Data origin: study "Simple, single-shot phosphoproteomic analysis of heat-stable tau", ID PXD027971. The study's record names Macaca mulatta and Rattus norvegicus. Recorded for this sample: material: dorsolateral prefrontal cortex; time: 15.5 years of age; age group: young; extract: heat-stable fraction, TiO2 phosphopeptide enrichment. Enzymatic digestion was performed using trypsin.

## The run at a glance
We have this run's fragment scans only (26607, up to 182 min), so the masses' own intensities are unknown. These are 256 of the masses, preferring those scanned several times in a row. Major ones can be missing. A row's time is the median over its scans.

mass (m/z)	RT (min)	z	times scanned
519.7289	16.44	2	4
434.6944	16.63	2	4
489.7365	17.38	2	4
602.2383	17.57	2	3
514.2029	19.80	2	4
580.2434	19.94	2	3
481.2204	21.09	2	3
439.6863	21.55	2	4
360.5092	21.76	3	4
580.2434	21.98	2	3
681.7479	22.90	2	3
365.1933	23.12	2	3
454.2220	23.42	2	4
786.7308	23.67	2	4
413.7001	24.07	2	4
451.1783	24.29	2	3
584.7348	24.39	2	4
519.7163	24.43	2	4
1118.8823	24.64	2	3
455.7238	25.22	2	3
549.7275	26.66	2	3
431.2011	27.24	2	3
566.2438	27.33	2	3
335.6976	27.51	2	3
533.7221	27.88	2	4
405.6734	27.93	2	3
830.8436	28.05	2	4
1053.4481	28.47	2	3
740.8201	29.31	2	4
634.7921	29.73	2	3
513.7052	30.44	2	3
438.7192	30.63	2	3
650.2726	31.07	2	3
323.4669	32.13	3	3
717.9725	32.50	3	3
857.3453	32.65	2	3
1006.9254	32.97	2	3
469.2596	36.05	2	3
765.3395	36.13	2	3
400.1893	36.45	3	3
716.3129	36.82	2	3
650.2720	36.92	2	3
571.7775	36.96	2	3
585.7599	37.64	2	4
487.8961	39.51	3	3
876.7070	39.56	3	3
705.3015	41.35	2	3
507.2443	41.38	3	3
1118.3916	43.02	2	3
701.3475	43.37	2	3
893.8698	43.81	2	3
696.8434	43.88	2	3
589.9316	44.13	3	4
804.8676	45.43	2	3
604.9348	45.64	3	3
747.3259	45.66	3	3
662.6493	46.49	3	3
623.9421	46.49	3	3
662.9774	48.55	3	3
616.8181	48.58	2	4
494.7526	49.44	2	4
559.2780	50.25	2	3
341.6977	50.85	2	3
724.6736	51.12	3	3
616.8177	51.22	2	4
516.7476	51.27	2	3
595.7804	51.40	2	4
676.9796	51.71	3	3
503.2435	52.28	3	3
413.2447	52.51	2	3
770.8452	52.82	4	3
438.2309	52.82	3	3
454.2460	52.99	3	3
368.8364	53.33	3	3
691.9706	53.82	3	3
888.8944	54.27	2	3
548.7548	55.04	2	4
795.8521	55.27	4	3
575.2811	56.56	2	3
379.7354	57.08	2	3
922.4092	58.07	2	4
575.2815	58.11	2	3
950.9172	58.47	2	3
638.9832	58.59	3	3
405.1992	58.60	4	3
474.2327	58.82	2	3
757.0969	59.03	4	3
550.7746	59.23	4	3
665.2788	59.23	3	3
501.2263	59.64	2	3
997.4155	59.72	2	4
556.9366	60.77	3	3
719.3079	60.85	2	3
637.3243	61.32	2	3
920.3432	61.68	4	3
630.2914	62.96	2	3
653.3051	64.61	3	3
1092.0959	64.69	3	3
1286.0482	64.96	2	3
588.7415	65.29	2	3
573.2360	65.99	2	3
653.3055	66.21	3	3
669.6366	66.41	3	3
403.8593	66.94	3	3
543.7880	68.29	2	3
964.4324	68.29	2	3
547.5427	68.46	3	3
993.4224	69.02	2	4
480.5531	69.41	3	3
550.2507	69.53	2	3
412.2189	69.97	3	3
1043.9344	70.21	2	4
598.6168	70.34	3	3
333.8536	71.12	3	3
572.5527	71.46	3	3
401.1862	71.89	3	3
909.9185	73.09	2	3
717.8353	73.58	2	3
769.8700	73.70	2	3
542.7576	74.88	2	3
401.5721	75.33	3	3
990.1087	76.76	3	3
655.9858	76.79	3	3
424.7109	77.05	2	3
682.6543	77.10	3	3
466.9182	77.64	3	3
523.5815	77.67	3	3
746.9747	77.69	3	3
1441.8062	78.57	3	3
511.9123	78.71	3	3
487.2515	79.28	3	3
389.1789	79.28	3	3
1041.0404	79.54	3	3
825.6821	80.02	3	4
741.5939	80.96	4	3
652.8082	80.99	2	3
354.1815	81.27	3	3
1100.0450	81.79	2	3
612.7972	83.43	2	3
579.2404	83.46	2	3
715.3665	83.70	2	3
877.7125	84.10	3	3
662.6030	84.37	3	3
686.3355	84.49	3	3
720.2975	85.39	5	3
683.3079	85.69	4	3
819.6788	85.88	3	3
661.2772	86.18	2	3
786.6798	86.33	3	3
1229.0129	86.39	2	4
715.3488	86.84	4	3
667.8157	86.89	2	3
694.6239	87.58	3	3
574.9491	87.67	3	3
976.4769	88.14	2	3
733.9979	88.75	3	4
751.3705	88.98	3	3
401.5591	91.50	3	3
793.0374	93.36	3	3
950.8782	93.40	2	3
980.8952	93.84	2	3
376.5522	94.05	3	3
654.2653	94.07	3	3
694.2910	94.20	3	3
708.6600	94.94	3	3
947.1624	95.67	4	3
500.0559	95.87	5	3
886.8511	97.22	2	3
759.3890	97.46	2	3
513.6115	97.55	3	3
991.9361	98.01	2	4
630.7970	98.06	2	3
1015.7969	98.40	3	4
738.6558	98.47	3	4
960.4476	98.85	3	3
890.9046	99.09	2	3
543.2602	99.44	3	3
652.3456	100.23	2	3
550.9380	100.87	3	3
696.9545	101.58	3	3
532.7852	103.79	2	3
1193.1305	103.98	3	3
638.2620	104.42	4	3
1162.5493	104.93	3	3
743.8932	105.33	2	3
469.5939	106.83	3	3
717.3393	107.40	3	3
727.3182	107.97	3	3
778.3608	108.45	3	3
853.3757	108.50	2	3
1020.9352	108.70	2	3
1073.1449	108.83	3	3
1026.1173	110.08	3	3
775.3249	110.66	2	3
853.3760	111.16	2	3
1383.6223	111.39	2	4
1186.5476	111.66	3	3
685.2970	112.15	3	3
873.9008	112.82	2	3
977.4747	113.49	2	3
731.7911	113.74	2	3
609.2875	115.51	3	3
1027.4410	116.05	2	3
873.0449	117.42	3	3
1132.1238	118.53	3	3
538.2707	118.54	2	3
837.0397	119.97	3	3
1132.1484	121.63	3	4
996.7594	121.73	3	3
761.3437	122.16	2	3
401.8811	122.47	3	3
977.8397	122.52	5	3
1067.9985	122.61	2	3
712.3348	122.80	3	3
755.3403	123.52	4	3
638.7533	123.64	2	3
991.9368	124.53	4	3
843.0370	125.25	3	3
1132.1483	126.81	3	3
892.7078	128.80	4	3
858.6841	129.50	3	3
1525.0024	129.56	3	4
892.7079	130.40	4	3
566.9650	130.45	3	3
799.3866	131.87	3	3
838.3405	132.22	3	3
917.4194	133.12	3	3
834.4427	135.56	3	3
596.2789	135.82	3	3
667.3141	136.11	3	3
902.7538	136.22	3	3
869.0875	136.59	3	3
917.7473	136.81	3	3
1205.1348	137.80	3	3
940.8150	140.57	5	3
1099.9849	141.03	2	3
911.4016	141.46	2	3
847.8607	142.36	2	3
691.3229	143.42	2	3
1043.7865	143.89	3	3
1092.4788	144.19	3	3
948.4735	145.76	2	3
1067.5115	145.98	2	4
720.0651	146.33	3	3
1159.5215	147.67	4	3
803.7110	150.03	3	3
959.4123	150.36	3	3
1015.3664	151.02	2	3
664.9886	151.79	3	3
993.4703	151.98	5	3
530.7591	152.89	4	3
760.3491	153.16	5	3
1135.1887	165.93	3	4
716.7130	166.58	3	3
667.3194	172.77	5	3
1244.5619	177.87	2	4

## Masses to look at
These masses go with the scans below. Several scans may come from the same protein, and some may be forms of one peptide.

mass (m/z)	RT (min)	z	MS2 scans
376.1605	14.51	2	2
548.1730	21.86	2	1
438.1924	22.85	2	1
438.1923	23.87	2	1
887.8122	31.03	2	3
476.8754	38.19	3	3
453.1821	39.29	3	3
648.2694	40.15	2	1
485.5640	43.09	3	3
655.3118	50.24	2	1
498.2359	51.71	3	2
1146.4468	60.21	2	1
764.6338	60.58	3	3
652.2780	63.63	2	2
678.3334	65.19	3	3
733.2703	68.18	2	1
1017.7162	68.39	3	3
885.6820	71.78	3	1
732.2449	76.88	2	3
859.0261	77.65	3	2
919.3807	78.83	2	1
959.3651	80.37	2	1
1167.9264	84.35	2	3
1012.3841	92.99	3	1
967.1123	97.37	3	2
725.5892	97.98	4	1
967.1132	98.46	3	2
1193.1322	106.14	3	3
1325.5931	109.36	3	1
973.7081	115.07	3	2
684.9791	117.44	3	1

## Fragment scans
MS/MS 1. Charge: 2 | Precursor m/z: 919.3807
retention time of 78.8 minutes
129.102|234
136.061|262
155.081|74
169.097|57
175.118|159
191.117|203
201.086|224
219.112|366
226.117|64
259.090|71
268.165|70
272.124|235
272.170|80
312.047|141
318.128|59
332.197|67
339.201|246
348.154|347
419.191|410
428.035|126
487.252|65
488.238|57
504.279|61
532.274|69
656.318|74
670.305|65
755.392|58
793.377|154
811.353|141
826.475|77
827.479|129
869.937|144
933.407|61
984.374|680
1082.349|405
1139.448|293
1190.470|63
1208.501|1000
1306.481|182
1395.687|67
ID: FAEALPS(ph)NEEGESYSK [tentative]; FAEALPSNEEGESYS(ph)K [doubtful]; FAEALPSNEEGES(ph)YSK [doubtful]
The site of the modification is ambiguous.
From: Proenkephalin-A (PENK, A0A5K1TUC2)
Identified fragments for the leading candidate:
670.305  y6
1306.481  y11
219.112  b2
348.154  b3
419.191  b4
532.274  b5
129.102  y1-H2O
1208.501  y11-H3PO4
191.117  a2
504.279  a5
272.124  int(AEA)

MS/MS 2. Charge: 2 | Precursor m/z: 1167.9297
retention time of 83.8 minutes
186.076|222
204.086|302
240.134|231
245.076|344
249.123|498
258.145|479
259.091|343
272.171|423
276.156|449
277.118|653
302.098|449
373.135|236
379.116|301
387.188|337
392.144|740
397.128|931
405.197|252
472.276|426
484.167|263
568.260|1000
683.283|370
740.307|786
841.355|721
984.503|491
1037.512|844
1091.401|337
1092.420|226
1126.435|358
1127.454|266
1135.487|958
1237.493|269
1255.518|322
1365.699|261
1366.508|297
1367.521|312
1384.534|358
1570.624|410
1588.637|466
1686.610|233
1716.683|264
ID: FEDEGAGFEES(ph)SETGDYEEK [tentative]; FEDEGAGFEESS(ph)ETGDYEEK [tentative]
The site of the modification is ambiguous.
From: Microtubule-associated protein 1B (EGK_16567, G7MU92)
Identified fragments for the leading candidate:
276.156  y2
405.197  y3
568.260  y4
683.283  y5
740.307  y6
841.355  y7
1686.610  y14
277.118  b2
392.144  b3
258.145  y2-H2O
387.188  y3-H2O
1384.534  y12-H3PO4
1588.637  y14-H3PO4
1716.683  y16-H3PO4
249.123  a2
245.076  int(ED)
259.091  int(EE)
302.098  int(DEG)
373.135  int(DEGA)

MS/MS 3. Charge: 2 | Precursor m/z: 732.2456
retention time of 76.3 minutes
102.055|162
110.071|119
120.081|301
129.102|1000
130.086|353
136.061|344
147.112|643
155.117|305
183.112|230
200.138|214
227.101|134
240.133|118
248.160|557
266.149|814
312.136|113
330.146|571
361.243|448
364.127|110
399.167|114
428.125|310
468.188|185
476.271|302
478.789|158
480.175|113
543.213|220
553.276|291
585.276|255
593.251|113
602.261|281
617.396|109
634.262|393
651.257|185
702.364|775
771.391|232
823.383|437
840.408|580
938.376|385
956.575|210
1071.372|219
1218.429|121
ID: S(ph)LM(ox)S(ph)S(ph)PEDLTK [confident]
From: Microtubule-associated protein 1B (EGK_16567, G7MU92)
Identified fragments:
147.112  y1
248.160  y2
361.243  y3
476.271  y4
702.364  y6
428.125  b3
129.102  y1-H2O
130.086  y1-NH3
771.391  y7-H3PO4
938.376  y8-H3PO4
543.213  y9-H3PO4++
183.112  b2-H3PO4
330.146  b3-H3PO4
364.127  b3-CH4SO
227.101  int(PE)
102.055  imm(E)

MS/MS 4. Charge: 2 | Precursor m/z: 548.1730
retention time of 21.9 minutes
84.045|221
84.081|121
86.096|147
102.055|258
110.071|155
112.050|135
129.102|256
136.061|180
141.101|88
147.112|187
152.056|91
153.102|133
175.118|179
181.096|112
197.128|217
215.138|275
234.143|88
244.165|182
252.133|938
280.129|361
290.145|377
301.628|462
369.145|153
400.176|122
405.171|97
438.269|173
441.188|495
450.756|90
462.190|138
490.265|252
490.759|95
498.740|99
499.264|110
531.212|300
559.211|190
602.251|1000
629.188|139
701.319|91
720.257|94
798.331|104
ID: ES(ph)VAS(ph)GDDR [confident]
From: Microtubule-associated protein 1B (EGK_16567, G7MU92)
Identified fragments:
175.118  y1
290.145  y2
405.171  y3
462.190  y4
629.188  y5
531.212  y5-H3PO4
602.251  y6-H3PO4
301.628  y6-H3PO4++
701.319  y7-H3PO4
102.055  a1
84.045  imm(E-H2O)

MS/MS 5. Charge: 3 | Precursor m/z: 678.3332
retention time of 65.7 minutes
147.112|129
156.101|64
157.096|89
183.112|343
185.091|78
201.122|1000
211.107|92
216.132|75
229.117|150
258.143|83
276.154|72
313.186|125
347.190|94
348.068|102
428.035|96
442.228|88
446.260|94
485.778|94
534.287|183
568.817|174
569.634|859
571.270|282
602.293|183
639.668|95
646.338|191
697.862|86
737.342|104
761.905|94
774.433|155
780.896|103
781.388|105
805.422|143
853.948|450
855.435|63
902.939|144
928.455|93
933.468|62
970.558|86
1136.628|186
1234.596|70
ID: EVPSKEEPS(ph)PVKAEVAEK [confident]
From: Microtubule-associated protein 1B (EGK_16567, G7MU92)
Identified fragments:
147.112  y1
276.154  y2
347.190  y3
446.260  y4
646.338  y6
774.433  y7
970.558  y9
485.778  y9++
1234.596  y11
902.939  y16++
602.293  y16+++
229.117  b2
258.143  y2-H2O
1136.628  y11-H3PO4
568.817  y11-H3PO4++
697.862  y13-H3PO4++
761.905  y14-H3PO4++
805.422  y15-H3PO4++
853.948  y16-H3PO4++
211.107  b2-H2O
201.122  a2
157.096  int(PS-CO)
185.091  int(PS)
216.132  int(SK)
313.186  int(PSK)
442.228  int(PSKE)
571.270  int(PSKEE)

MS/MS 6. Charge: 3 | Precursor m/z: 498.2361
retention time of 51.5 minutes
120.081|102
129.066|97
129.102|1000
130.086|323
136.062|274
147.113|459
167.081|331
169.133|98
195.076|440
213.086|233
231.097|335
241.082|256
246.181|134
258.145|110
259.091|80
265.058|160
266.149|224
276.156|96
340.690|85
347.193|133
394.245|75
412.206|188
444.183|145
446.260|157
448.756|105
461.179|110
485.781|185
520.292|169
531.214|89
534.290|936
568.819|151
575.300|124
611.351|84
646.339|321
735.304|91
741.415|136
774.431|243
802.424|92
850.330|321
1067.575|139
Relative to scan 5, the neutral mass is about 540.29 Da lighter. The peaks in common include that scan's y1, y2, y3, y4, y6, y7 and y9++.
ID: EEPS(ph)PVKAEVAEK [confident]
From: Microtubule-associated protein 1B (EGK_16567, G7MU92)
Identified fragments:
147.113  y1
276.156  y2
347.193  y3
446.260  y4
575.300  y5
646.339  y6
774.431  y7
485.781  y9++
412.206  y11+++
259.091  b2
129.102  y1-H2O
130.086  y1-NH3
258.145  y2-H2O
520.292  y10-H3PO4++
568.819  y11-H3PO4++
241.082  b2-H2O
231.097  a2
461.179  int(PS(ph)PV)

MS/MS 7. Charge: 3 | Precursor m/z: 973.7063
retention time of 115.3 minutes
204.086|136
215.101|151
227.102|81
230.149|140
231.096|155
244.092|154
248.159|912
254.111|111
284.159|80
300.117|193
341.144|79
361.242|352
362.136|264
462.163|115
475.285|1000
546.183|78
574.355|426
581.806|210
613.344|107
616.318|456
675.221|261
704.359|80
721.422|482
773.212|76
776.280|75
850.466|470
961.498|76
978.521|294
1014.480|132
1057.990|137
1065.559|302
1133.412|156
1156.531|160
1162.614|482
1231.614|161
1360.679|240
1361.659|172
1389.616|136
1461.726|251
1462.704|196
ID: DVM(ox)S(ph)DETNNEETES(ph)PSQEFVNITK [fairly confident]; DVM(ox)SDET(ph)NNEETES(ph)PSQEFVNITK [doubtful]
The site of the modification is ambiguous.
From: Microtubule-associated protein 1B (EGK_16567, G7MU92)
Identified fragments for the leading candidate:
248.159  y2
361.242  y3
475.285  y4
574.355  y5
721.422  y6
850.466  y7
978.521  y8
1065.559  y9
1162.614  y10
581.806  y10++
215.101  b2
362.136  b3
773.212  b6
230.149  y2-H2O
961.498  y8-NH3
1231.614  y11-H3PO4
616.318  y11-H3PO4++
1360.679  y12-H3PO4
1461.726  y13-H3PO4
546.183  b5-H3PO4
675.221  b6-H3PO4
776.280  b7-H3PO4
1133.412  b10-H3PO4
231.096  int(ET)
244.092  int(NE)

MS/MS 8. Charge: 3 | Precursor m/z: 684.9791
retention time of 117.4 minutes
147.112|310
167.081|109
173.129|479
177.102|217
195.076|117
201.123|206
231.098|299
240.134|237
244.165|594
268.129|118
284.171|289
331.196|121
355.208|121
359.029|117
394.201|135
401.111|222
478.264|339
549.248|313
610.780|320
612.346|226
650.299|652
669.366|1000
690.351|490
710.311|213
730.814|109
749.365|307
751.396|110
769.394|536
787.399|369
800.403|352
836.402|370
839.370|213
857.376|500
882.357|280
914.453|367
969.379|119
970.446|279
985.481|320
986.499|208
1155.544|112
ID: S(ph)PTGPSNSFLANMGGTVAHK [fairly confident]
From: Splicing factor 45 (RBM17, F6UDK4)
Identified fragments:
147.112  y1
284.171  y2
355.208  y3
612.346  y6
669.366  y7
800.403  y8
914.453  y9
985.481  y10
167.081  b2-H3PO4
268.129  b3-H3PO4
710.311  b8-H3PO4
857.376  b9-H3PO4
1155.544  b12-H3PO4

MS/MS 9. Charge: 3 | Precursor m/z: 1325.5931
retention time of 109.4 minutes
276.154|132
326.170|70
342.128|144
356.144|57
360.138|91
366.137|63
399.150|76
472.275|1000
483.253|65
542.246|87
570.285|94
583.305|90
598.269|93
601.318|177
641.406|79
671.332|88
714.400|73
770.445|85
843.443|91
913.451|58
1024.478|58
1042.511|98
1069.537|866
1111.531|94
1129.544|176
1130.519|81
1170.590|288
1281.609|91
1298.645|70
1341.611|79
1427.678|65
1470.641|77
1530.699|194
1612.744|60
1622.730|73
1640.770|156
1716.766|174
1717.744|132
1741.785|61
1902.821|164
ID: ETEVTKGPAESPDEGITTTEGEGECEQTPEELEPVEK [confident]
From: Microtubule-associated protein 1B (EGK_16567, G7MU92)
Identified fragments:
276.154  y2
472.275  y4
601.318  y5
714.400  y6
843.443  y7
1069.537  y9
1170.590  y10
1298.645  y11
1427.678  y12
1530.699  y13
1716.766  y15
1902.821  y17
360.138  b3
913.451  b9
1042.511  b10
1129.544  b11
1341.611  b13
1470.641  b14
1640.770  b16
1741.785  b17
583.305  y5-H2O
1281.609  y11-NH3
342.128  b3-H2O
542.246  b5-H2O
671.332  b6-NH3
1024.478  b10-H2O
1111.531  b11-H2O
1622.730  b16-H2O
326.170  int(EPV)
356.144  int(PEE)
399.150  int(PDEG)
598.269  int(PEELE)

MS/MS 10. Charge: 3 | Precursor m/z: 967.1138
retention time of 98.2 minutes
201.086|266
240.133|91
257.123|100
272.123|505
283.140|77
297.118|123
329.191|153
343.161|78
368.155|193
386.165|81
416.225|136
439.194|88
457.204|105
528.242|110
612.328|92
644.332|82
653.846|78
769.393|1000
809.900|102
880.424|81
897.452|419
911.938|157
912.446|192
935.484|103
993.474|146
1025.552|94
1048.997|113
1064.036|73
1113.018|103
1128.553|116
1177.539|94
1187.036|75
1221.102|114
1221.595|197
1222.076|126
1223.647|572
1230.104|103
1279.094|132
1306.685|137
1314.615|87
ID: AAEAGGAEEQYGFLTT(ph)PTKQPGAQSPGR [confident]
From: Microtubule-associated protein 1B (EGK_16567, G7MU92)
Identified fragments:
329.191  y3
416.225  y4
769.393  y8
897.452  y9
1025.552  y10
1223.647  y12
612.328  y12++
809.900  y15++
911.938  y17++
993.474  y18++
1222.076  y22++
1279.094  y24++
1314.615  y25++
272.123  b3
343.161  b4
457.204  b6
528.242  b7
880.424  y9-NH3
1306.685  y13-H3PO4
653.846  y13-H3PO4++
1048.997  y19-NH3++
1113.018  y20-H2O++
1177.539  y21-H2O++
1230.104  y24-H3PO4++
439.194  b6-H2O
201.086  int(AE)
257.123  int(GAQ)
283.140  int(QPG)
912.446  y17++ M+1

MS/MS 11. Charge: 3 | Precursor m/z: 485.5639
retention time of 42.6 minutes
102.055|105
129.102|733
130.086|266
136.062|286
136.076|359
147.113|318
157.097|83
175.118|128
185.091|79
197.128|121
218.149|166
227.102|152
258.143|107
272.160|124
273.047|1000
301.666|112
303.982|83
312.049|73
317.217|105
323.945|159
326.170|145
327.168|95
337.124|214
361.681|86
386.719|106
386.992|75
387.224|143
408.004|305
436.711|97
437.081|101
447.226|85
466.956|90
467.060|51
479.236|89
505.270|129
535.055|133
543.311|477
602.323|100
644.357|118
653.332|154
ID: KES(ph)KEETPEVAK [leaning]; KESKEET(ph)PEVAK [doubtful]
The site of the modification is ambiguous.
From: Microtubule-associated protein 1B (EGK_16567, G7MU92)
Identified fragments for the leading candidate:
147.113  y1
218.149  y2
317.217  y3
543.311  y5
272.160  y5++
644.357  y6
258.143  b2
129.102  y1-H2O
130.086  y1-NH3
327.168  b3-H3PO4
326.170  int(PEV)
102.055  imm(E)

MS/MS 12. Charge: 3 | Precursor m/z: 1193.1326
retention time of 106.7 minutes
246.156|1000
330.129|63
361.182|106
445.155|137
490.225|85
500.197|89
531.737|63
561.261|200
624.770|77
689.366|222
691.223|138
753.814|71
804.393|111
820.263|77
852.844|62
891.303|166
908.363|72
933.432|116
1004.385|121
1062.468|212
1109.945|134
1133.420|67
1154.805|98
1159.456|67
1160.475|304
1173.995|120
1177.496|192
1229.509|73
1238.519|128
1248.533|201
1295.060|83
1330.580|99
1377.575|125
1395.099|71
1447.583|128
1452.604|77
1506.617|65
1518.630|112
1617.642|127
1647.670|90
ID: AEEDMDEAIEKGEAEQS(ph)EEEADEEDKAEDAR [confident]
From: Microtubule-associated protein 1B (EGK_16567, G7MU92)
Identified fragments:
246.156  y2
361.182  y3
490.225  y4
561.261  y5
933.432  y8
1062.468  y9
531.737  y9++
1177.496  y10
1248.533  y11
624.770  y11++
1377.575  y12
1506.617  y13
753.814  y13++
330.129  b3
445.155  b4
691.223  b6
820.263  b7
891.303  b8
1004.385  b9
1133.420  b10
1447.583  b13
1518.630  b14
1647.670  b15
1617.642  y14-H2O
852.844  y15-H3PO4++
1109.945  y20-H3PO4++
1173.995  y21-H3PO4++
1238.519  y22-H3PO4++
1295.060  y23-H3PO4++
1330.580  y24-H3PO4++
1395.099  y25-H3PO4++
1452.604  y26-H3PO4++
1160.475  precursor-H3PO4+++

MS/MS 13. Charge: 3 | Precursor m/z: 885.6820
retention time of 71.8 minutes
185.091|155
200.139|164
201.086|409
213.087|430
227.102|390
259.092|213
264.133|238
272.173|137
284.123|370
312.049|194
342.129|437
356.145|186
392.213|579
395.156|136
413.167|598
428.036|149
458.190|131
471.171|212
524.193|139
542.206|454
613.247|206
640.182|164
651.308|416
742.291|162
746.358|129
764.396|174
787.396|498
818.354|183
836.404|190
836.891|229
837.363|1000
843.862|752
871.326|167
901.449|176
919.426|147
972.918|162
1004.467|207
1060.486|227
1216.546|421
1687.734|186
ID: AET(ph)EEAEEPEEDGEEHIC(cam)VSASK [confident]
From: Microtubule-associated protein 1B (EGK_16567, G7MU92)
Identified fragments:
392.213  y4
651.308  y6
764.396  y7
901.449  y8
1216.546  y11
843.862  y15++
972.918  y17++
201.086  b2
640.182  b5
284.123  b3-H3PO4
413.167  b4-H3PO4
542.206  b5-H3PO4
613.247  b6-H3PO4
742.291  b7-H3PO4
871.326  b8-H3PO4
227.102  int(EP)
259.092  int(EE)
356.145  int(EEP)
471.171  int(PEED)

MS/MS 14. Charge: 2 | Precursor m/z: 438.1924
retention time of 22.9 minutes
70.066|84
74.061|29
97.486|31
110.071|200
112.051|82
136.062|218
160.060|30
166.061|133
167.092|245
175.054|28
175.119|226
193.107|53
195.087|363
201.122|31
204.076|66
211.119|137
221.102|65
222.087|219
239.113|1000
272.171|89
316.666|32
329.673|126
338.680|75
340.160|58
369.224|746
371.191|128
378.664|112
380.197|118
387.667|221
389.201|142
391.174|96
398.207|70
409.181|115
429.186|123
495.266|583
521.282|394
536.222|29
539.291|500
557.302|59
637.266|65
ID: THTS(ph)PPR [confident]
From: Hepatic and glial cell adhesion molecule (HEPACAM, H9ERB4)
Identified fragments:
175.119  y1
272.171  y2
369.224  y3
536.222  y4
637.266  y5
387.667  y6++
239.113  b2
340.160  b3
539.291  y5-H3PO4
338.680  y6-H3PO4++
378.664  y6-H2O++
221.102  b2-H2O
409.181  b4-H3PO4
74.061  a1
211.119  a2
389.201  precursor-H3PO4++
429.186  precursor-H2O++
70.066  imm(P)
110.071  imm(H)

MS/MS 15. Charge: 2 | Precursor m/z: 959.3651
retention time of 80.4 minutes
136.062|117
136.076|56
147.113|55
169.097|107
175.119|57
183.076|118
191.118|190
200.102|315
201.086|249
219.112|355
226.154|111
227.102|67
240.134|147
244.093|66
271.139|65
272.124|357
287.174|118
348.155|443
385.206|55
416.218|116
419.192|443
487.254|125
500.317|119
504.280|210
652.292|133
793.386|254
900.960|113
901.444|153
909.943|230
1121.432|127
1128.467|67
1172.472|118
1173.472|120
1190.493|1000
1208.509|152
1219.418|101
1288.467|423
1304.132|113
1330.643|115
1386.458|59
ID: FAEALPS(ph)NEEGESYS(ph)K [tentative]; FAEALPS(ph)NEEGES(ph)YSK [doubtful]
The site of the modification is ambiguous.
From: Proenkephalin-A (PENK, A0A5K1TUC2)
Identified fragments for the leading candidate:
147.113  y1
1386.458  y11
219.112  b2
348.155  b3
419.192  b4
652.292  y6-H3PO4
1288.467  y11-H3PO4
191.118  a2
272.124  int(AEA)
385.206  int(AEAL)
136.076  imm(Y)

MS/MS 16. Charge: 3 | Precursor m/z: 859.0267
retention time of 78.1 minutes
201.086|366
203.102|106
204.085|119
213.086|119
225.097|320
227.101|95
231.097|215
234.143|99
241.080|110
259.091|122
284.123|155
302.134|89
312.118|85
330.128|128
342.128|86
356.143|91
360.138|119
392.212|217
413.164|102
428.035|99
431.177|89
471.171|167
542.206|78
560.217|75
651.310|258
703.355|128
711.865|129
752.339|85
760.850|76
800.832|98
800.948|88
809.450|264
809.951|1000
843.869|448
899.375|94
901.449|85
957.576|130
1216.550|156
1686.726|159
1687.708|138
Relative to scan 13, the neutral mass is about 79.97 Da lighter. Shared peaks include that scan's b2, y4, y6, y8, y11 and y15++. Moved by the same mass: that scan's b5 to 560.217.
ID: AETEEAEEPEEDGEEHIC(cam)VSASK [fairly confident]
From: Microtubule-associated protein 1B (EGK_16567, G7MU92)
Identified fragments:
234.143  y2
392.212  y4
651.310  y6
901.449  y8
1216.550  y11
1686.726  y15
843.869  y15++
201.086  b2
302.134  b3
431.177  b4
560.217  b5
899.375  y16-H2O++
284.123  b3-H2O
413.164  b4-H2O
542.206  b5-H2O
312.118  int(EEA-H2O)
330.128  int(EEA)
342.128  int(ETE-H2O)
356.143  int(EEP)
360.138  int(ETE)
471.171  int(PEED)

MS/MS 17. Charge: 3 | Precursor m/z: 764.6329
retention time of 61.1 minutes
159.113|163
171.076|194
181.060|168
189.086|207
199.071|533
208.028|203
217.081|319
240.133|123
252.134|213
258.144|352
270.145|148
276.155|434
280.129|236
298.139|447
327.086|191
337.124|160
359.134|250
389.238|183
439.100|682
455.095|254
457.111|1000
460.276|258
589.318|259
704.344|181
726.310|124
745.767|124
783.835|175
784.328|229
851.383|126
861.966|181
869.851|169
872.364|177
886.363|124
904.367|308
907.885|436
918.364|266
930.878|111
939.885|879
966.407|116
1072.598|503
ID: ESVAS(ph)GDDRAEEDM(ox)DEALEK [tentative]; ESVAS(ph)GDDRAEEDM(ox)DEAIEK [tentative]
The I/L forms fit the peaks equally well.
From: Microtubule-associated protein 1B (EGK_16567, G7MU92)
Identified fragments for the leading candidate:
276.155  y2
389.238  y3
460.276  y4
589.318  y5
704.344  y6
851.383  y7
966.407  y8
726.310  y12++
783.835  y13++
869.851  y15++
217.081  b2
258.144  y2-H2O
904.367  y16-H3PO4++
939.885  y17-H3PO4++
199.071  b2-H2O
298.139  b3-H2O
189.086  a2

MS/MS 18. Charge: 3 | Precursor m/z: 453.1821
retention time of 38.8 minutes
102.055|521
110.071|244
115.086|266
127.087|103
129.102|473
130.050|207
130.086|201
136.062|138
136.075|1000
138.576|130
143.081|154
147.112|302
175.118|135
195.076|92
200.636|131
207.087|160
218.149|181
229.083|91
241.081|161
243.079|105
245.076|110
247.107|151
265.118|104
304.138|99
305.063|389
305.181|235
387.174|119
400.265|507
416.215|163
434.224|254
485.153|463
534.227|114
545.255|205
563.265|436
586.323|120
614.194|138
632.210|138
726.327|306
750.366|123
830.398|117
ID: HS(ph)PTEYEESAK [confident]
From: Microtubule-associated protein 1B (EGK_16567, G7MU92)
Identified fragments:
147.112  y1
218.149  y2
305.181  y3
434.224  y4
563.265  y5
726.327  y6
305.063  b2
632.210  b5
129.102  y1-H2O
130.086  y1-NH3
416.215  y4-H2O
545.255  y5-H2O
207.087  b2-H3PO4
304.138  b3-H3PO4
485.153  b4-H2O
243.079  b4-H2O++
534.227  b5-H3PO4
614.194  b5-H2O
102.055  imm(E)
110.071  imm(H)
136.075  imm(Y)

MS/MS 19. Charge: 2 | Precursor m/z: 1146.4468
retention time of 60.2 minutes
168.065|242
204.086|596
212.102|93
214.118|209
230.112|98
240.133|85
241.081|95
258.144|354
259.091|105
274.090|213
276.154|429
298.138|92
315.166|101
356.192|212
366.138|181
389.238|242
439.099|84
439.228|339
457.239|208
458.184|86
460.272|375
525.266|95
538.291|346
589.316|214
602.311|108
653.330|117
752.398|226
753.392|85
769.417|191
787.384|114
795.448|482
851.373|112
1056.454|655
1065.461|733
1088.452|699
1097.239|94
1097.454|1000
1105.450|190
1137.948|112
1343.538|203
ID: ESVAS(ph)GDDRAEEDM(ox)DEALEK [doubtful]; ESVAS(ph)GDDRAEEDM(ox)DEAIEK [doubtful]; ES(ph)VASGDDRAEEDM(ox)DEALEK [doubtful]
From: Microtubule-associated protein 1B (EGK_16567, G7MU92)
Identified fragments for the leading candidate:
276.154  y2
389.238  y3
460.272  y4
589.316  y5
851.373  y7
258.144  y2-H2O
787.384  y7-CH4SO
298.138  b3-H2O
1343.538  b13-H3PO4
1097.454  precursor-H3PO4++

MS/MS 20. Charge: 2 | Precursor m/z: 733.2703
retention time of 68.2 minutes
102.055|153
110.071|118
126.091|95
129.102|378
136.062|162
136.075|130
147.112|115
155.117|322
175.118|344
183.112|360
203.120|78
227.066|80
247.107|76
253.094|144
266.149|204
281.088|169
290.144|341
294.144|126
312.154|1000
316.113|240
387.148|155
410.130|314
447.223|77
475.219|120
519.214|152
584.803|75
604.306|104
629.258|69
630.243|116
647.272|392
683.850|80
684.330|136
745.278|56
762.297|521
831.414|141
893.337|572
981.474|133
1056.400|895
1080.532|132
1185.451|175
ID: S(ph)LEYMDQNDDR [confident]
From: Hepatic and glial cell adhesion molecule (HEPACAM, H9ERB4)
Identified fragments:
175.118  y1
290.144  y2
519.214  y4
647.272  y5
762.297  y6
893.337  y7
1056.400  y8
1185.451  y9
281.088  b2
410.130  b3
629.258  y5-H2O
630.243  y5-NH3
745.278  y6-NH3
183.112  b2-H3PO4
312.154  b3-H3PO4
475.219  b4-H3PO4
253.094  a2
102.055  imm(E)
136.075  imm(Y)

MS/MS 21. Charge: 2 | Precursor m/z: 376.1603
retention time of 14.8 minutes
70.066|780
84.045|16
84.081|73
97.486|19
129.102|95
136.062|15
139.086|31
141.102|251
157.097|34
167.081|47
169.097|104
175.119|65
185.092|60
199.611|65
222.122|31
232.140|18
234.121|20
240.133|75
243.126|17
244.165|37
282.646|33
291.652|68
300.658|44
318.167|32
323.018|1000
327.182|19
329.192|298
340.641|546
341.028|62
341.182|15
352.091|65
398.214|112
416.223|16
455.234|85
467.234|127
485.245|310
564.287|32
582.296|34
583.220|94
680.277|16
ID: APSS(ph)PGR [fairly confident]; APS(ph)SPGR [doubtful]
The site of the modification is ambiguous.
From: Hepatic and glial cell adhesion molecule (HEPACAM, H9ERB4)
Identified fragments for the leading candidate:
175.119  y1
232.140  y2
329.192  y3
583.220  y5
680.277  y6
340.641  y6++
169.097  b2
398.214  y4-H3PO4
199.611  y4-H3PO4++
485.245  y5-H3PO4
243.126  y5-H3PO4++
582.296  y6-H3PO4
291.652  y6-H3PO4++
141.102  a2
157.097  int(PS-CO)
167.081  int(PS-H2O)
185.092  int(PS)
352.091  int(PSS(ph))
70.066  imm(P)

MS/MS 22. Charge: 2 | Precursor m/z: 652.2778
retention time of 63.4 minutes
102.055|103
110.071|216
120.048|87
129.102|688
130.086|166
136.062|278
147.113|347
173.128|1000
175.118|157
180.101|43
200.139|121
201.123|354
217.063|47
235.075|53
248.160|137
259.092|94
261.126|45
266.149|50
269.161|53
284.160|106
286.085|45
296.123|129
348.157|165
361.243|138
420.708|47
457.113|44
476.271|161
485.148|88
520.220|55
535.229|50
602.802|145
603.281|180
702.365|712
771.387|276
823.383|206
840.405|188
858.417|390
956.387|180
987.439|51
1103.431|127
Compared with scan 3, this peptide measures about 159.94 Da lighter. Shared peaks include that scan's y1, y2, y3, y4 and y6.
ID: SLM(ox)SS(ph)PEDLTK [confident]
From: Microtubule-associated protein 1B (EGK_16567, G7MU92)
Identified fragments:
147.113  y1
248.160  y2
361.243  y3
476.271  y4
702.365  y6
956.387  y8
1103.431  y9
201.123  b2
348.157  b3
129.102  y1-H2O
130.086  y1-NH3
771.387  y7-H3PO4
858.417  y8-H3PO4
284.160  b3-CH4SO
173.128  a2
603.281  precursor-H3PO4++
217.063  int(M(ox)S-H2O)
235.075  int(M(ox)S)
261.126  int(LM(ox))
102.055  imm(E)

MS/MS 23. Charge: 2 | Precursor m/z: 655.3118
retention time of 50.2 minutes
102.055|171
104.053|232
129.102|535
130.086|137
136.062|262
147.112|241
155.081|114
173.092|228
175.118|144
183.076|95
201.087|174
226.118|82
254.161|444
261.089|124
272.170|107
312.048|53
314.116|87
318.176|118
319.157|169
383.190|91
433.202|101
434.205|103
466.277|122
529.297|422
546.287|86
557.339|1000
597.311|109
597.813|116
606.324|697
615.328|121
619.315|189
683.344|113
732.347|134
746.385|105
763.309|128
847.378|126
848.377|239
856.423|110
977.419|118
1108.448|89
ID: RPSSS(ph)SVPLGDK [doubtful]; RPS(ph)SSSVPLGDK [doubtful]; RPSS(ph)SSVPLGDK [doubtful]; RPSSSS(ph)VPLGDK [doubtful]
The site of the modification is ambiguous.
From: NudE neurodevelopment protein 1 (NDE1, A0A5F8AE77)
Identified fragments for the leading candidate:
147.112  y1
319.157  y3
529.297  y5
254.161  b2
129.102  y1-H2O
130.086  y1-NH3
683.344  b7-H3PO4
763.309  b7-H2O
606.324  precursor-H3PO4++
383.190  int(PLGD)
Likely interfering peptide: EAMEDGEIDGNK [z=2] - b2 201.087, y3 318.176, y4 433.202, y5 546.287, y7 732.347, y8 847.378

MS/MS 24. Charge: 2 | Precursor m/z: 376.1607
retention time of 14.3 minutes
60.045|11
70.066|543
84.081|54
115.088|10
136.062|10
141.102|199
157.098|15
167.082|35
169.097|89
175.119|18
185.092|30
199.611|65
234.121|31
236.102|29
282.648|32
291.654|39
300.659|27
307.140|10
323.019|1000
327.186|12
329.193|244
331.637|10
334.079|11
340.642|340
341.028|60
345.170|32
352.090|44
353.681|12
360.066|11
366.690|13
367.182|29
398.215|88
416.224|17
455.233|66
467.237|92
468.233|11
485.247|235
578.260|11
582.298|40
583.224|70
The same precursor as scan 21. Recurring here: that scan's b2, y1, y3, y5 and y6++.
ID: APSS(ph)PGR [fairly confident]; APS(ph)SPGR [doubtful]
The site of the modification is ambiguous.
From: Hepatic and glial cell adhesion molecule (HEPACAM, H9ERB4)
Identified fragments for the leading candidate:
175.119  y1
329.193  y3
583.224  y5
340.642  y6++
169.097  b2
398.215  y4-H3PO4
199.611  y4-H3PO4++
485.247  y5-H3PO4
582.298  y6-H3PO4
291.654  y6-H3PO4++
331.637  y6-H2O++
141.102  a2
157.098  int(PS-CO)
167.082  int(PS-H2O)
185.092  int(PS)
334.079  int(PSS(ph)-H2O)
352.090  int(PSS(ph))
60.045  imm(S)
70.066  imm(P)

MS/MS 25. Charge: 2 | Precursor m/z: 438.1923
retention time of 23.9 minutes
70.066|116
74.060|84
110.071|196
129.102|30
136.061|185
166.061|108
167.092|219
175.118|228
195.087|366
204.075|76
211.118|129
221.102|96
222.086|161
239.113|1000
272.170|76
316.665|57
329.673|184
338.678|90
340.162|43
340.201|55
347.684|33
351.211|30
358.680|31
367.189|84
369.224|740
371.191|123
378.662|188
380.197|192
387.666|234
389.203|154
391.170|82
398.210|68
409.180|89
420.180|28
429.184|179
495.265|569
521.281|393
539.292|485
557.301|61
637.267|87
The same precursor as scan 14. The peaks in common include that scan's b2, b3, y1, y2, y3, y5 and y6++.
ID: THTS(ph)PPR [confident]
From: Hepatic and glial cell adhesion molecule (HEPACAM, H9ERB4)
Identified fragments:
175.118  y1
272.170  y2
369.224  y3
637.267  y5
387.666  y6++
239.113  b2
340.162  b3
351.211  y3-H2O
539.292  y5-H3PO4
338.678  y6-H3PO4++
378.662  y6-H2O++
221.102  b2-H2O
409.180  b4-H3PO4
74.060  a1
211.118  a2
389.203  precursor-H3PO4++
429.184  precursor-H2O++
70.066  imm(P)
110.071  imm(H)

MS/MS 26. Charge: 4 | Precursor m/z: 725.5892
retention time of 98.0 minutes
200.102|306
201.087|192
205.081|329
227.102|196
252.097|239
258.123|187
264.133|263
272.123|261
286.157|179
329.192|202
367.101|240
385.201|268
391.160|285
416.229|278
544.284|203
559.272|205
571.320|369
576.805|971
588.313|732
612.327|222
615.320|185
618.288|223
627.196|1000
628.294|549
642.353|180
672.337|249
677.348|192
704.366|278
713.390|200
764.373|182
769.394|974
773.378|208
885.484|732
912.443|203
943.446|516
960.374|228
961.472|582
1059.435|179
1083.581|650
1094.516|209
Same neutral mass as scan 10, in a different charge state and at about the same time. The peaks in common include scan 10's b3, y3, y4, y8 and y12++.
ID: AAEAGGAEEQYGFLTT(ph)PTKQPGAQSPGR [tentative]; AAEAGGAEEQYGFLT(ph)TPTKQPGAQSPGR [doubtful]; AAEAGGAEEQY(ph)GFLTTPTKQPGAQSPGR [doubtful]
The site of the modification is ambiguous.
From: Microtubule-associated protein 1B (EGK_16567, G7MU92)
Identified fragments for the leading candidate:
329.192  y3
416.229  y4
544.284  y5
615.320  y6
672.337  y7
769.394  y8
385.201  y8++
612.327  y12++
272.123  b3
200.102  y4-NH3++
264.133  y5-NH3++
704.366  y14-H3PO4++
1059.435  b11-H2O

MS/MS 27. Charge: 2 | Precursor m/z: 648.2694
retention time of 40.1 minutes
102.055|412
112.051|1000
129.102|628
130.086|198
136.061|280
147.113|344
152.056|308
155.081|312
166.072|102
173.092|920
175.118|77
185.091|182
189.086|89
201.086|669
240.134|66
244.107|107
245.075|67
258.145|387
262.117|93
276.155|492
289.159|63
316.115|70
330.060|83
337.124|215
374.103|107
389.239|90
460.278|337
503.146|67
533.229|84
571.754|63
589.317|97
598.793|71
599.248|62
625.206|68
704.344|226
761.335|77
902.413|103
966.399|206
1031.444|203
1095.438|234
ID: AEEDM(ox)DEALEK [tentative]; AEEDM(ox)DEAIEK [tentative]
The I/L forms fit the peaks equally well.
From: Microtubule-associated protein 1B (EGK_16567, G7MU92)
Identified fragments for the leading candidate:
147.113  y1
276.155  y2
389.239  y3
460.278  y4
589.317  y5
704.344  y6
966.399  y8
201.086  b2
129.102  y1-H2O
130.086  y1-NH3
258.145  y2-H2O
902.413  y8-CH4SO
1031.444  y9-CH4SO
173.092  a2
245.075  int(ED)
316.115  int(DEA)
102.055  imm(E)

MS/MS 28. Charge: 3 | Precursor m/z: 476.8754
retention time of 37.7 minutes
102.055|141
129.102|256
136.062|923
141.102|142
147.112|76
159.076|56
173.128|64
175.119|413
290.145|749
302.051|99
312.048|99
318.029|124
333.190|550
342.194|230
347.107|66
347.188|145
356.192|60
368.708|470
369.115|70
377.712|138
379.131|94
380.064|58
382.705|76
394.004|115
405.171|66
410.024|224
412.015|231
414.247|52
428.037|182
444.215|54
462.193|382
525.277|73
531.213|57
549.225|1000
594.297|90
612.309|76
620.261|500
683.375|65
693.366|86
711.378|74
Against scan 4, this peptide measures about 333.27 Da heavier. Shared peaks include scan 4's y1, y2, y3 and y4.
ID: EKRES(ph)VASGDDR [confident]
From: Microtubule-associated protein 1B (EGK_16567, G7MU92)
Identified fragments:
175.119  y1
290.145  y2
405.171  y3
462.193  y4
549.225  y5
620.261  y6
414.247  b3
531.213  y5-H2O
525.277  b4-H2O
612.309  b5-H3PO4
711.378  b6-H3PO4
356.192  b6-H3PO4++
102.055  a1
444.215  precursor-H3PO4+++
159.076  int(AS)

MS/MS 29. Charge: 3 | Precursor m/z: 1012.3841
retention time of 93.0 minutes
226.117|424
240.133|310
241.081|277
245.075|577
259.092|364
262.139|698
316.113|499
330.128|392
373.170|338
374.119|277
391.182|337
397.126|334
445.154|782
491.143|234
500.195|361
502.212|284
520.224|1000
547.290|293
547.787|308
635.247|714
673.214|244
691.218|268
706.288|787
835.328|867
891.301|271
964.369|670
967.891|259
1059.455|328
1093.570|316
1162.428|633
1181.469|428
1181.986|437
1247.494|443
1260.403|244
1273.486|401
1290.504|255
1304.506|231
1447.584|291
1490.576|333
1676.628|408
Against scan 12, the neutral mass is about 542.25 Da lighter. The peaks in common include scan 12's b3, b4, b6, b8 and b13. Moved by the same mass: that scan's y8 to 391.182 (y3 here), y9 to 520.224 (y4 here), y10 to 635.247 (y5 here), y11 to 706.288 (y6 here), y12 to 835.328 (y7 here).
ID: AEEDMDEAIEKGEAEQS(ph)EEEADEEDK [confident]
From: Microtubule-associated protein 1B (EGK_16567, G7MU92)
Identified fragments:
262.139  y2
391.182  y3
520.224  y4
635.247  y5
706.288  y6
835.328  y7
964.369  y8
1260.403  y10
330.128  b3
445.154  b4
691.218  b6
891.301  b8
1447.584  b13
373.170  y3-H2O
502.212  y4-H2O
1162.428  y10-H3PO4
1290.504  y11-H3PO4
1490.576  y13-H3PO4
1676.628  y15-H3PO4
1059.455  y19-H3PO4++
1304.506  y23-H3PO4++
673.214  b6-H2O
241.081  int(EE-H2O)
245.075  int(ED)
259.092  int(EE)
316.113  int(DEA)
374.119  int(EED)
491.143  int(EDMD)

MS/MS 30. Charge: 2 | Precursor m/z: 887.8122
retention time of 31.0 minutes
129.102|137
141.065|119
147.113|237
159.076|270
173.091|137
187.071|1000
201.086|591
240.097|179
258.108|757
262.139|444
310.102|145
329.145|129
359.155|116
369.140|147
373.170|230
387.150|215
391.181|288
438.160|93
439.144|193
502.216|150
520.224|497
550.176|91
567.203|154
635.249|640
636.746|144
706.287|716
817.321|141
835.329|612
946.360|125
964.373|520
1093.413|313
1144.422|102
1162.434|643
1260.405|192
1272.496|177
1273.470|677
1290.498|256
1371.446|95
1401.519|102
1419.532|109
Compared with scan 29, the neutral mass is about 1260.52 Da lighter. The peaks in common include that scan's y2, y3, y4, y5, y6, y7, y8 and y10.
ID: GEAEQS(ph)EEEADEEDK [confident]
From: Microtubule-associated protein 1B (EGK_16567, G7MU92)
Identified fragments:
147.113  y1
262.139  y2
391.181  y3
520.224  y4
635.249  y5
706.287  y6
835.329  y7
964.373  y8
1093.413  y9
1260.405  y10
187.071  b2
258.108  b3
387.150  b4
129.102  y1-H2O
373.170  y3-H2O
502.216  y4-H2O
817.321  y7-H2O
946.360  y8-H2O
1162.434  y10-H3PO4
1290.498  y11-H3PO4
1371.446  y11-NH3
1419.532  y12-H3PO4
240.097  b3-H2O
369.140  b4-H2O
159.076  a2
359.155  a4
173.091  int(EA-CO)
201.086  int(EA)
329.145  int(AEQ)

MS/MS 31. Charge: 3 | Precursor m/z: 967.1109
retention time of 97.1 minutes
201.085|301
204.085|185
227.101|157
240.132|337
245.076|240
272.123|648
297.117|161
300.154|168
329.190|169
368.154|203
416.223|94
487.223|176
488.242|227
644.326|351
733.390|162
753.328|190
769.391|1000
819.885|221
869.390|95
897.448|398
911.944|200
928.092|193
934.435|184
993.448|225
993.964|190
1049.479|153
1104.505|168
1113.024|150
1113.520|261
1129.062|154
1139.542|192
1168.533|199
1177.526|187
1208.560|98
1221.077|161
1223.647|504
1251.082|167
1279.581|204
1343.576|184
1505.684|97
Same precursor as scan 10. Recurring here: scan 10's b3, y3, y4, y8, y9, y12 and y17++.
ID: AAEAGGAEEQYGFLTT(ph)PTKQPGAQSPGR [leaning]; AAEAGGAEEQYGFLT(ph)TPTKQPGAQSPGR [doubtful]
The site of the modification is ambiguous.
From: Microtubule-associated protein 1B (EGK_16567, G7MU92)
Identified fragments for the leading candidate:
329.190  y3
416.223  y4
769.391  y8
897.448  y9
1223.647  y12
1505.684  y14
911.944  y17++
272.123  b3
1113.024  y20-H2O++
1113.520  y20-NH3++
1177.526  y21-H2O++
201.085  int(AE)

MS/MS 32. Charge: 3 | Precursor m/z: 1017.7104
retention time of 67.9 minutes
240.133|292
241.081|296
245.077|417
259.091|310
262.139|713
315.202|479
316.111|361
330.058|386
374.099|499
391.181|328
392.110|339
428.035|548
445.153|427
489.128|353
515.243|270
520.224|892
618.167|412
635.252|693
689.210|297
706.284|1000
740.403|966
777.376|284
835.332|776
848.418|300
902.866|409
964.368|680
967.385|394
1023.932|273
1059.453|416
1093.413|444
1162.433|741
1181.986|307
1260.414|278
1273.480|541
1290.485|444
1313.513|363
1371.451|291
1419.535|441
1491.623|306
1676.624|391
Relative to scan 29, this peptide measures about 15.98 Da heavier. Recurring here: scan 29's y2, y3, y4, y5, y6, y7, y8 and y10.
ID: AEEDM(ox)DEAIEKGEAEQS(ph)EEEADEEDK [confident]
From: Microtubule-associated protein 1B (EGK_16567, G7MU92)
Identified fragments:
262.139  y2
391.181  y3
520.224  y4
635.252  y5
706.284  y6
835.332  y7
964.368  y8
1093.413  y9
1260.414  y10
445.153  b4
1162.433  y10-H3PO4
1290.485  y11-H3PO4
1371.451  y11-NH3
1419.535  y12-H3PO4
1676.624  y15-H3PO4
902.866  y16-H3PO4++
967.385  y17-H3PO4++
1023.932  y18-H3PO4++
1059.453  y19-H3PO4++
689.210  b6-H2O
241.081  int(EE-H2O)
245.077  int(ED)
259.091  int(EE)
316.111  int(DEA)
374.099  int(EDM(ox)-H2O)
392.110  int(EDM(ox))

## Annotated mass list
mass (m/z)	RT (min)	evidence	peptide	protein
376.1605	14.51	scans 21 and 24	APSS(ph)PGR (site uncertain)	HEPACAM
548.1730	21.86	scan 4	ES(ph)VAS(ph)GDDR	Microtubule-associated protein 1B (G7MU92)
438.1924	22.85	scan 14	THTS(ph)PPR	HEPACAM
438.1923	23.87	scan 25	THTS(ph)PPR	HEPACAM
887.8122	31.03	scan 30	GEAEQS(ph)EEEADEEDK	Microtubule-associated protein 1B (G7MU92)
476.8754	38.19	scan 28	EKRES(ph)VASGDDR	Microtubule-associated protein 1B (G7MU92)
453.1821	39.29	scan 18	HS(ph)PTEYEESAK	Microtubule-associated protein 1B (G7MU92)
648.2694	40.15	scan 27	AEEDM(ox)DEALEK (I or L uncertain)	Microtubule-associated protein 1B (G7MU92)
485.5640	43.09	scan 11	KES(ph)KEETPEVAK (site uncertain)	Microtubule-associated protein 1B (G7MU92)
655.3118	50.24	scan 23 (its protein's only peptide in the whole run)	RPSSS(ph)SVPLGDK (site uncertain)	NDE1 (rests on one peptide)
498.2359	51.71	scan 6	EEPS(ph)PVKAEVAEK	Microtubule-associated protein 1B (G7MU92)
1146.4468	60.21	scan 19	ESVAS(ph)GDDRAEEDM(ox)DEALEK (site uncertain)	Microtubule-associated protein 1B (G7MU92)
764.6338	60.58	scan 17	ESVAS(ph)GDDRAEEDM(ox)DEALEK (I or L uncertain)	Microtubule-associated protein 1B (G7MU92)
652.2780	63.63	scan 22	SLM(ox)SS(ph)PEDLTK	Microtubule-associated protein 1B (G7MU92)
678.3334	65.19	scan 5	EVPSKEEPS(ph)PVKAEVAEK	Microtubule-associated protein 1B (G7MU92)
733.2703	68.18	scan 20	S(ph)LEYMDQNDDR	HEPACAM
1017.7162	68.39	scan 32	AEEDM(ox)DEAIEKGEAEQS(ph)EEEADEEDK	Microtubule-associated protein 1B (G7MU92)
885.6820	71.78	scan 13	AET(ph)EEAEEPEEDGEEHIC(cam)VSASK	Microtubule-associated protein 1B (G7MU92)
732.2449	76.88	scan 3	S(ph)LM(ox)S(ph)S(ph)PEDLTK	Microtubule-associated protein 1B (G7MU92)
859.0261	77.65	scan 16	AETEEAEEPEEDGEEHIC(cam)VSASK	Microtubule-associated protein 1B (G7MU92)
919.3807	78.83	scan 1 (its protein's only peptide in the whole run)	FAEALPS(ph)NEEGESYSK (site uncertain)	PENK (rests on one peptide)
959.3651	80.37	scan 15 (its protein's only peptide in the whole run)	FAEALPS(ph)NEEGESYS(ph)K (site uncertain)	PENK (rests on one peptide)
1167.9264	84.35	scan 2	FEDEGAGFEES(ph)SETGDYEEK (site uncertain)	Microtubule-associated protein 1B (G7MU92)
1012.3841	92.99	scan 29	AEEDMDEAIEKGEAEQS(ph)EEEADEEDK	Microtubule-associated protein 1B (G7MU92)
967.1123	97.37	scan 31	AAEAGGAEEQYGFLTT(ph)PTKQPGAQSPGR (site uncertain)	Microtubule-associated protein 1B (G7MU92)
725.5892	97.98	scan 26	AAEAGGAEEQYGFLTT(ph)PTKQPGAQSPGR (site uncertain)	Microtubule-associated protein 1B (G7MU92)
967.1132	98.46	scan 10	AAEAGGAEEQYGFLTT(ph)PTKQPGAQSPGR	Microtubule-associated protein 1B (G7MU92)
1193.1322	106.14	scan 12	AEEDMDEAIEKGEAEQS(ph)EEEADEEDKAEDAR	Microtubule-associated protein 1B (G7MU92)
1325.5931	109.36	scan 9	ETEVTKGPAESPDEGITTTEGEGECEQTPEELEPVEK	Microtubule-associated protein 1B (G7MU92)
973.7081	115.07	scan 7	DVM(ox)S(ph)DETNNEETES(ph)PSQEFVNITK (site uncertain)	Microtubule-associated protein 1B (G7MU92)
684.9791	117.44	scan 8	S(ph)PTGPSNSFLANMGGTVAHK	RBM17

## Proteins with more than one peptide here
- Scans 2, 3, 4, 5, 6, 7, 9, 10, 11, 12, 13, 16, 17, 18, 19, 22, 26, 27, 28, 29, 30, 31 and 32: 17 peptides of Microtubule-associated protein 1B (EGK_16567, G7MU92). These scans cover residues 559-570, 606-623, 828-838, 881-917, 926-979, 988-1030, 1052-1079 and 1141-1164 of its 2468 residues.
- Scans 14, 20, 21, 24 and 25: 3 peptides of Hepatic and glial cell adhesion molecule (HEPACAM, H9ERB4). These scans cover residues 278-288 and 374-387 of its 416 residues.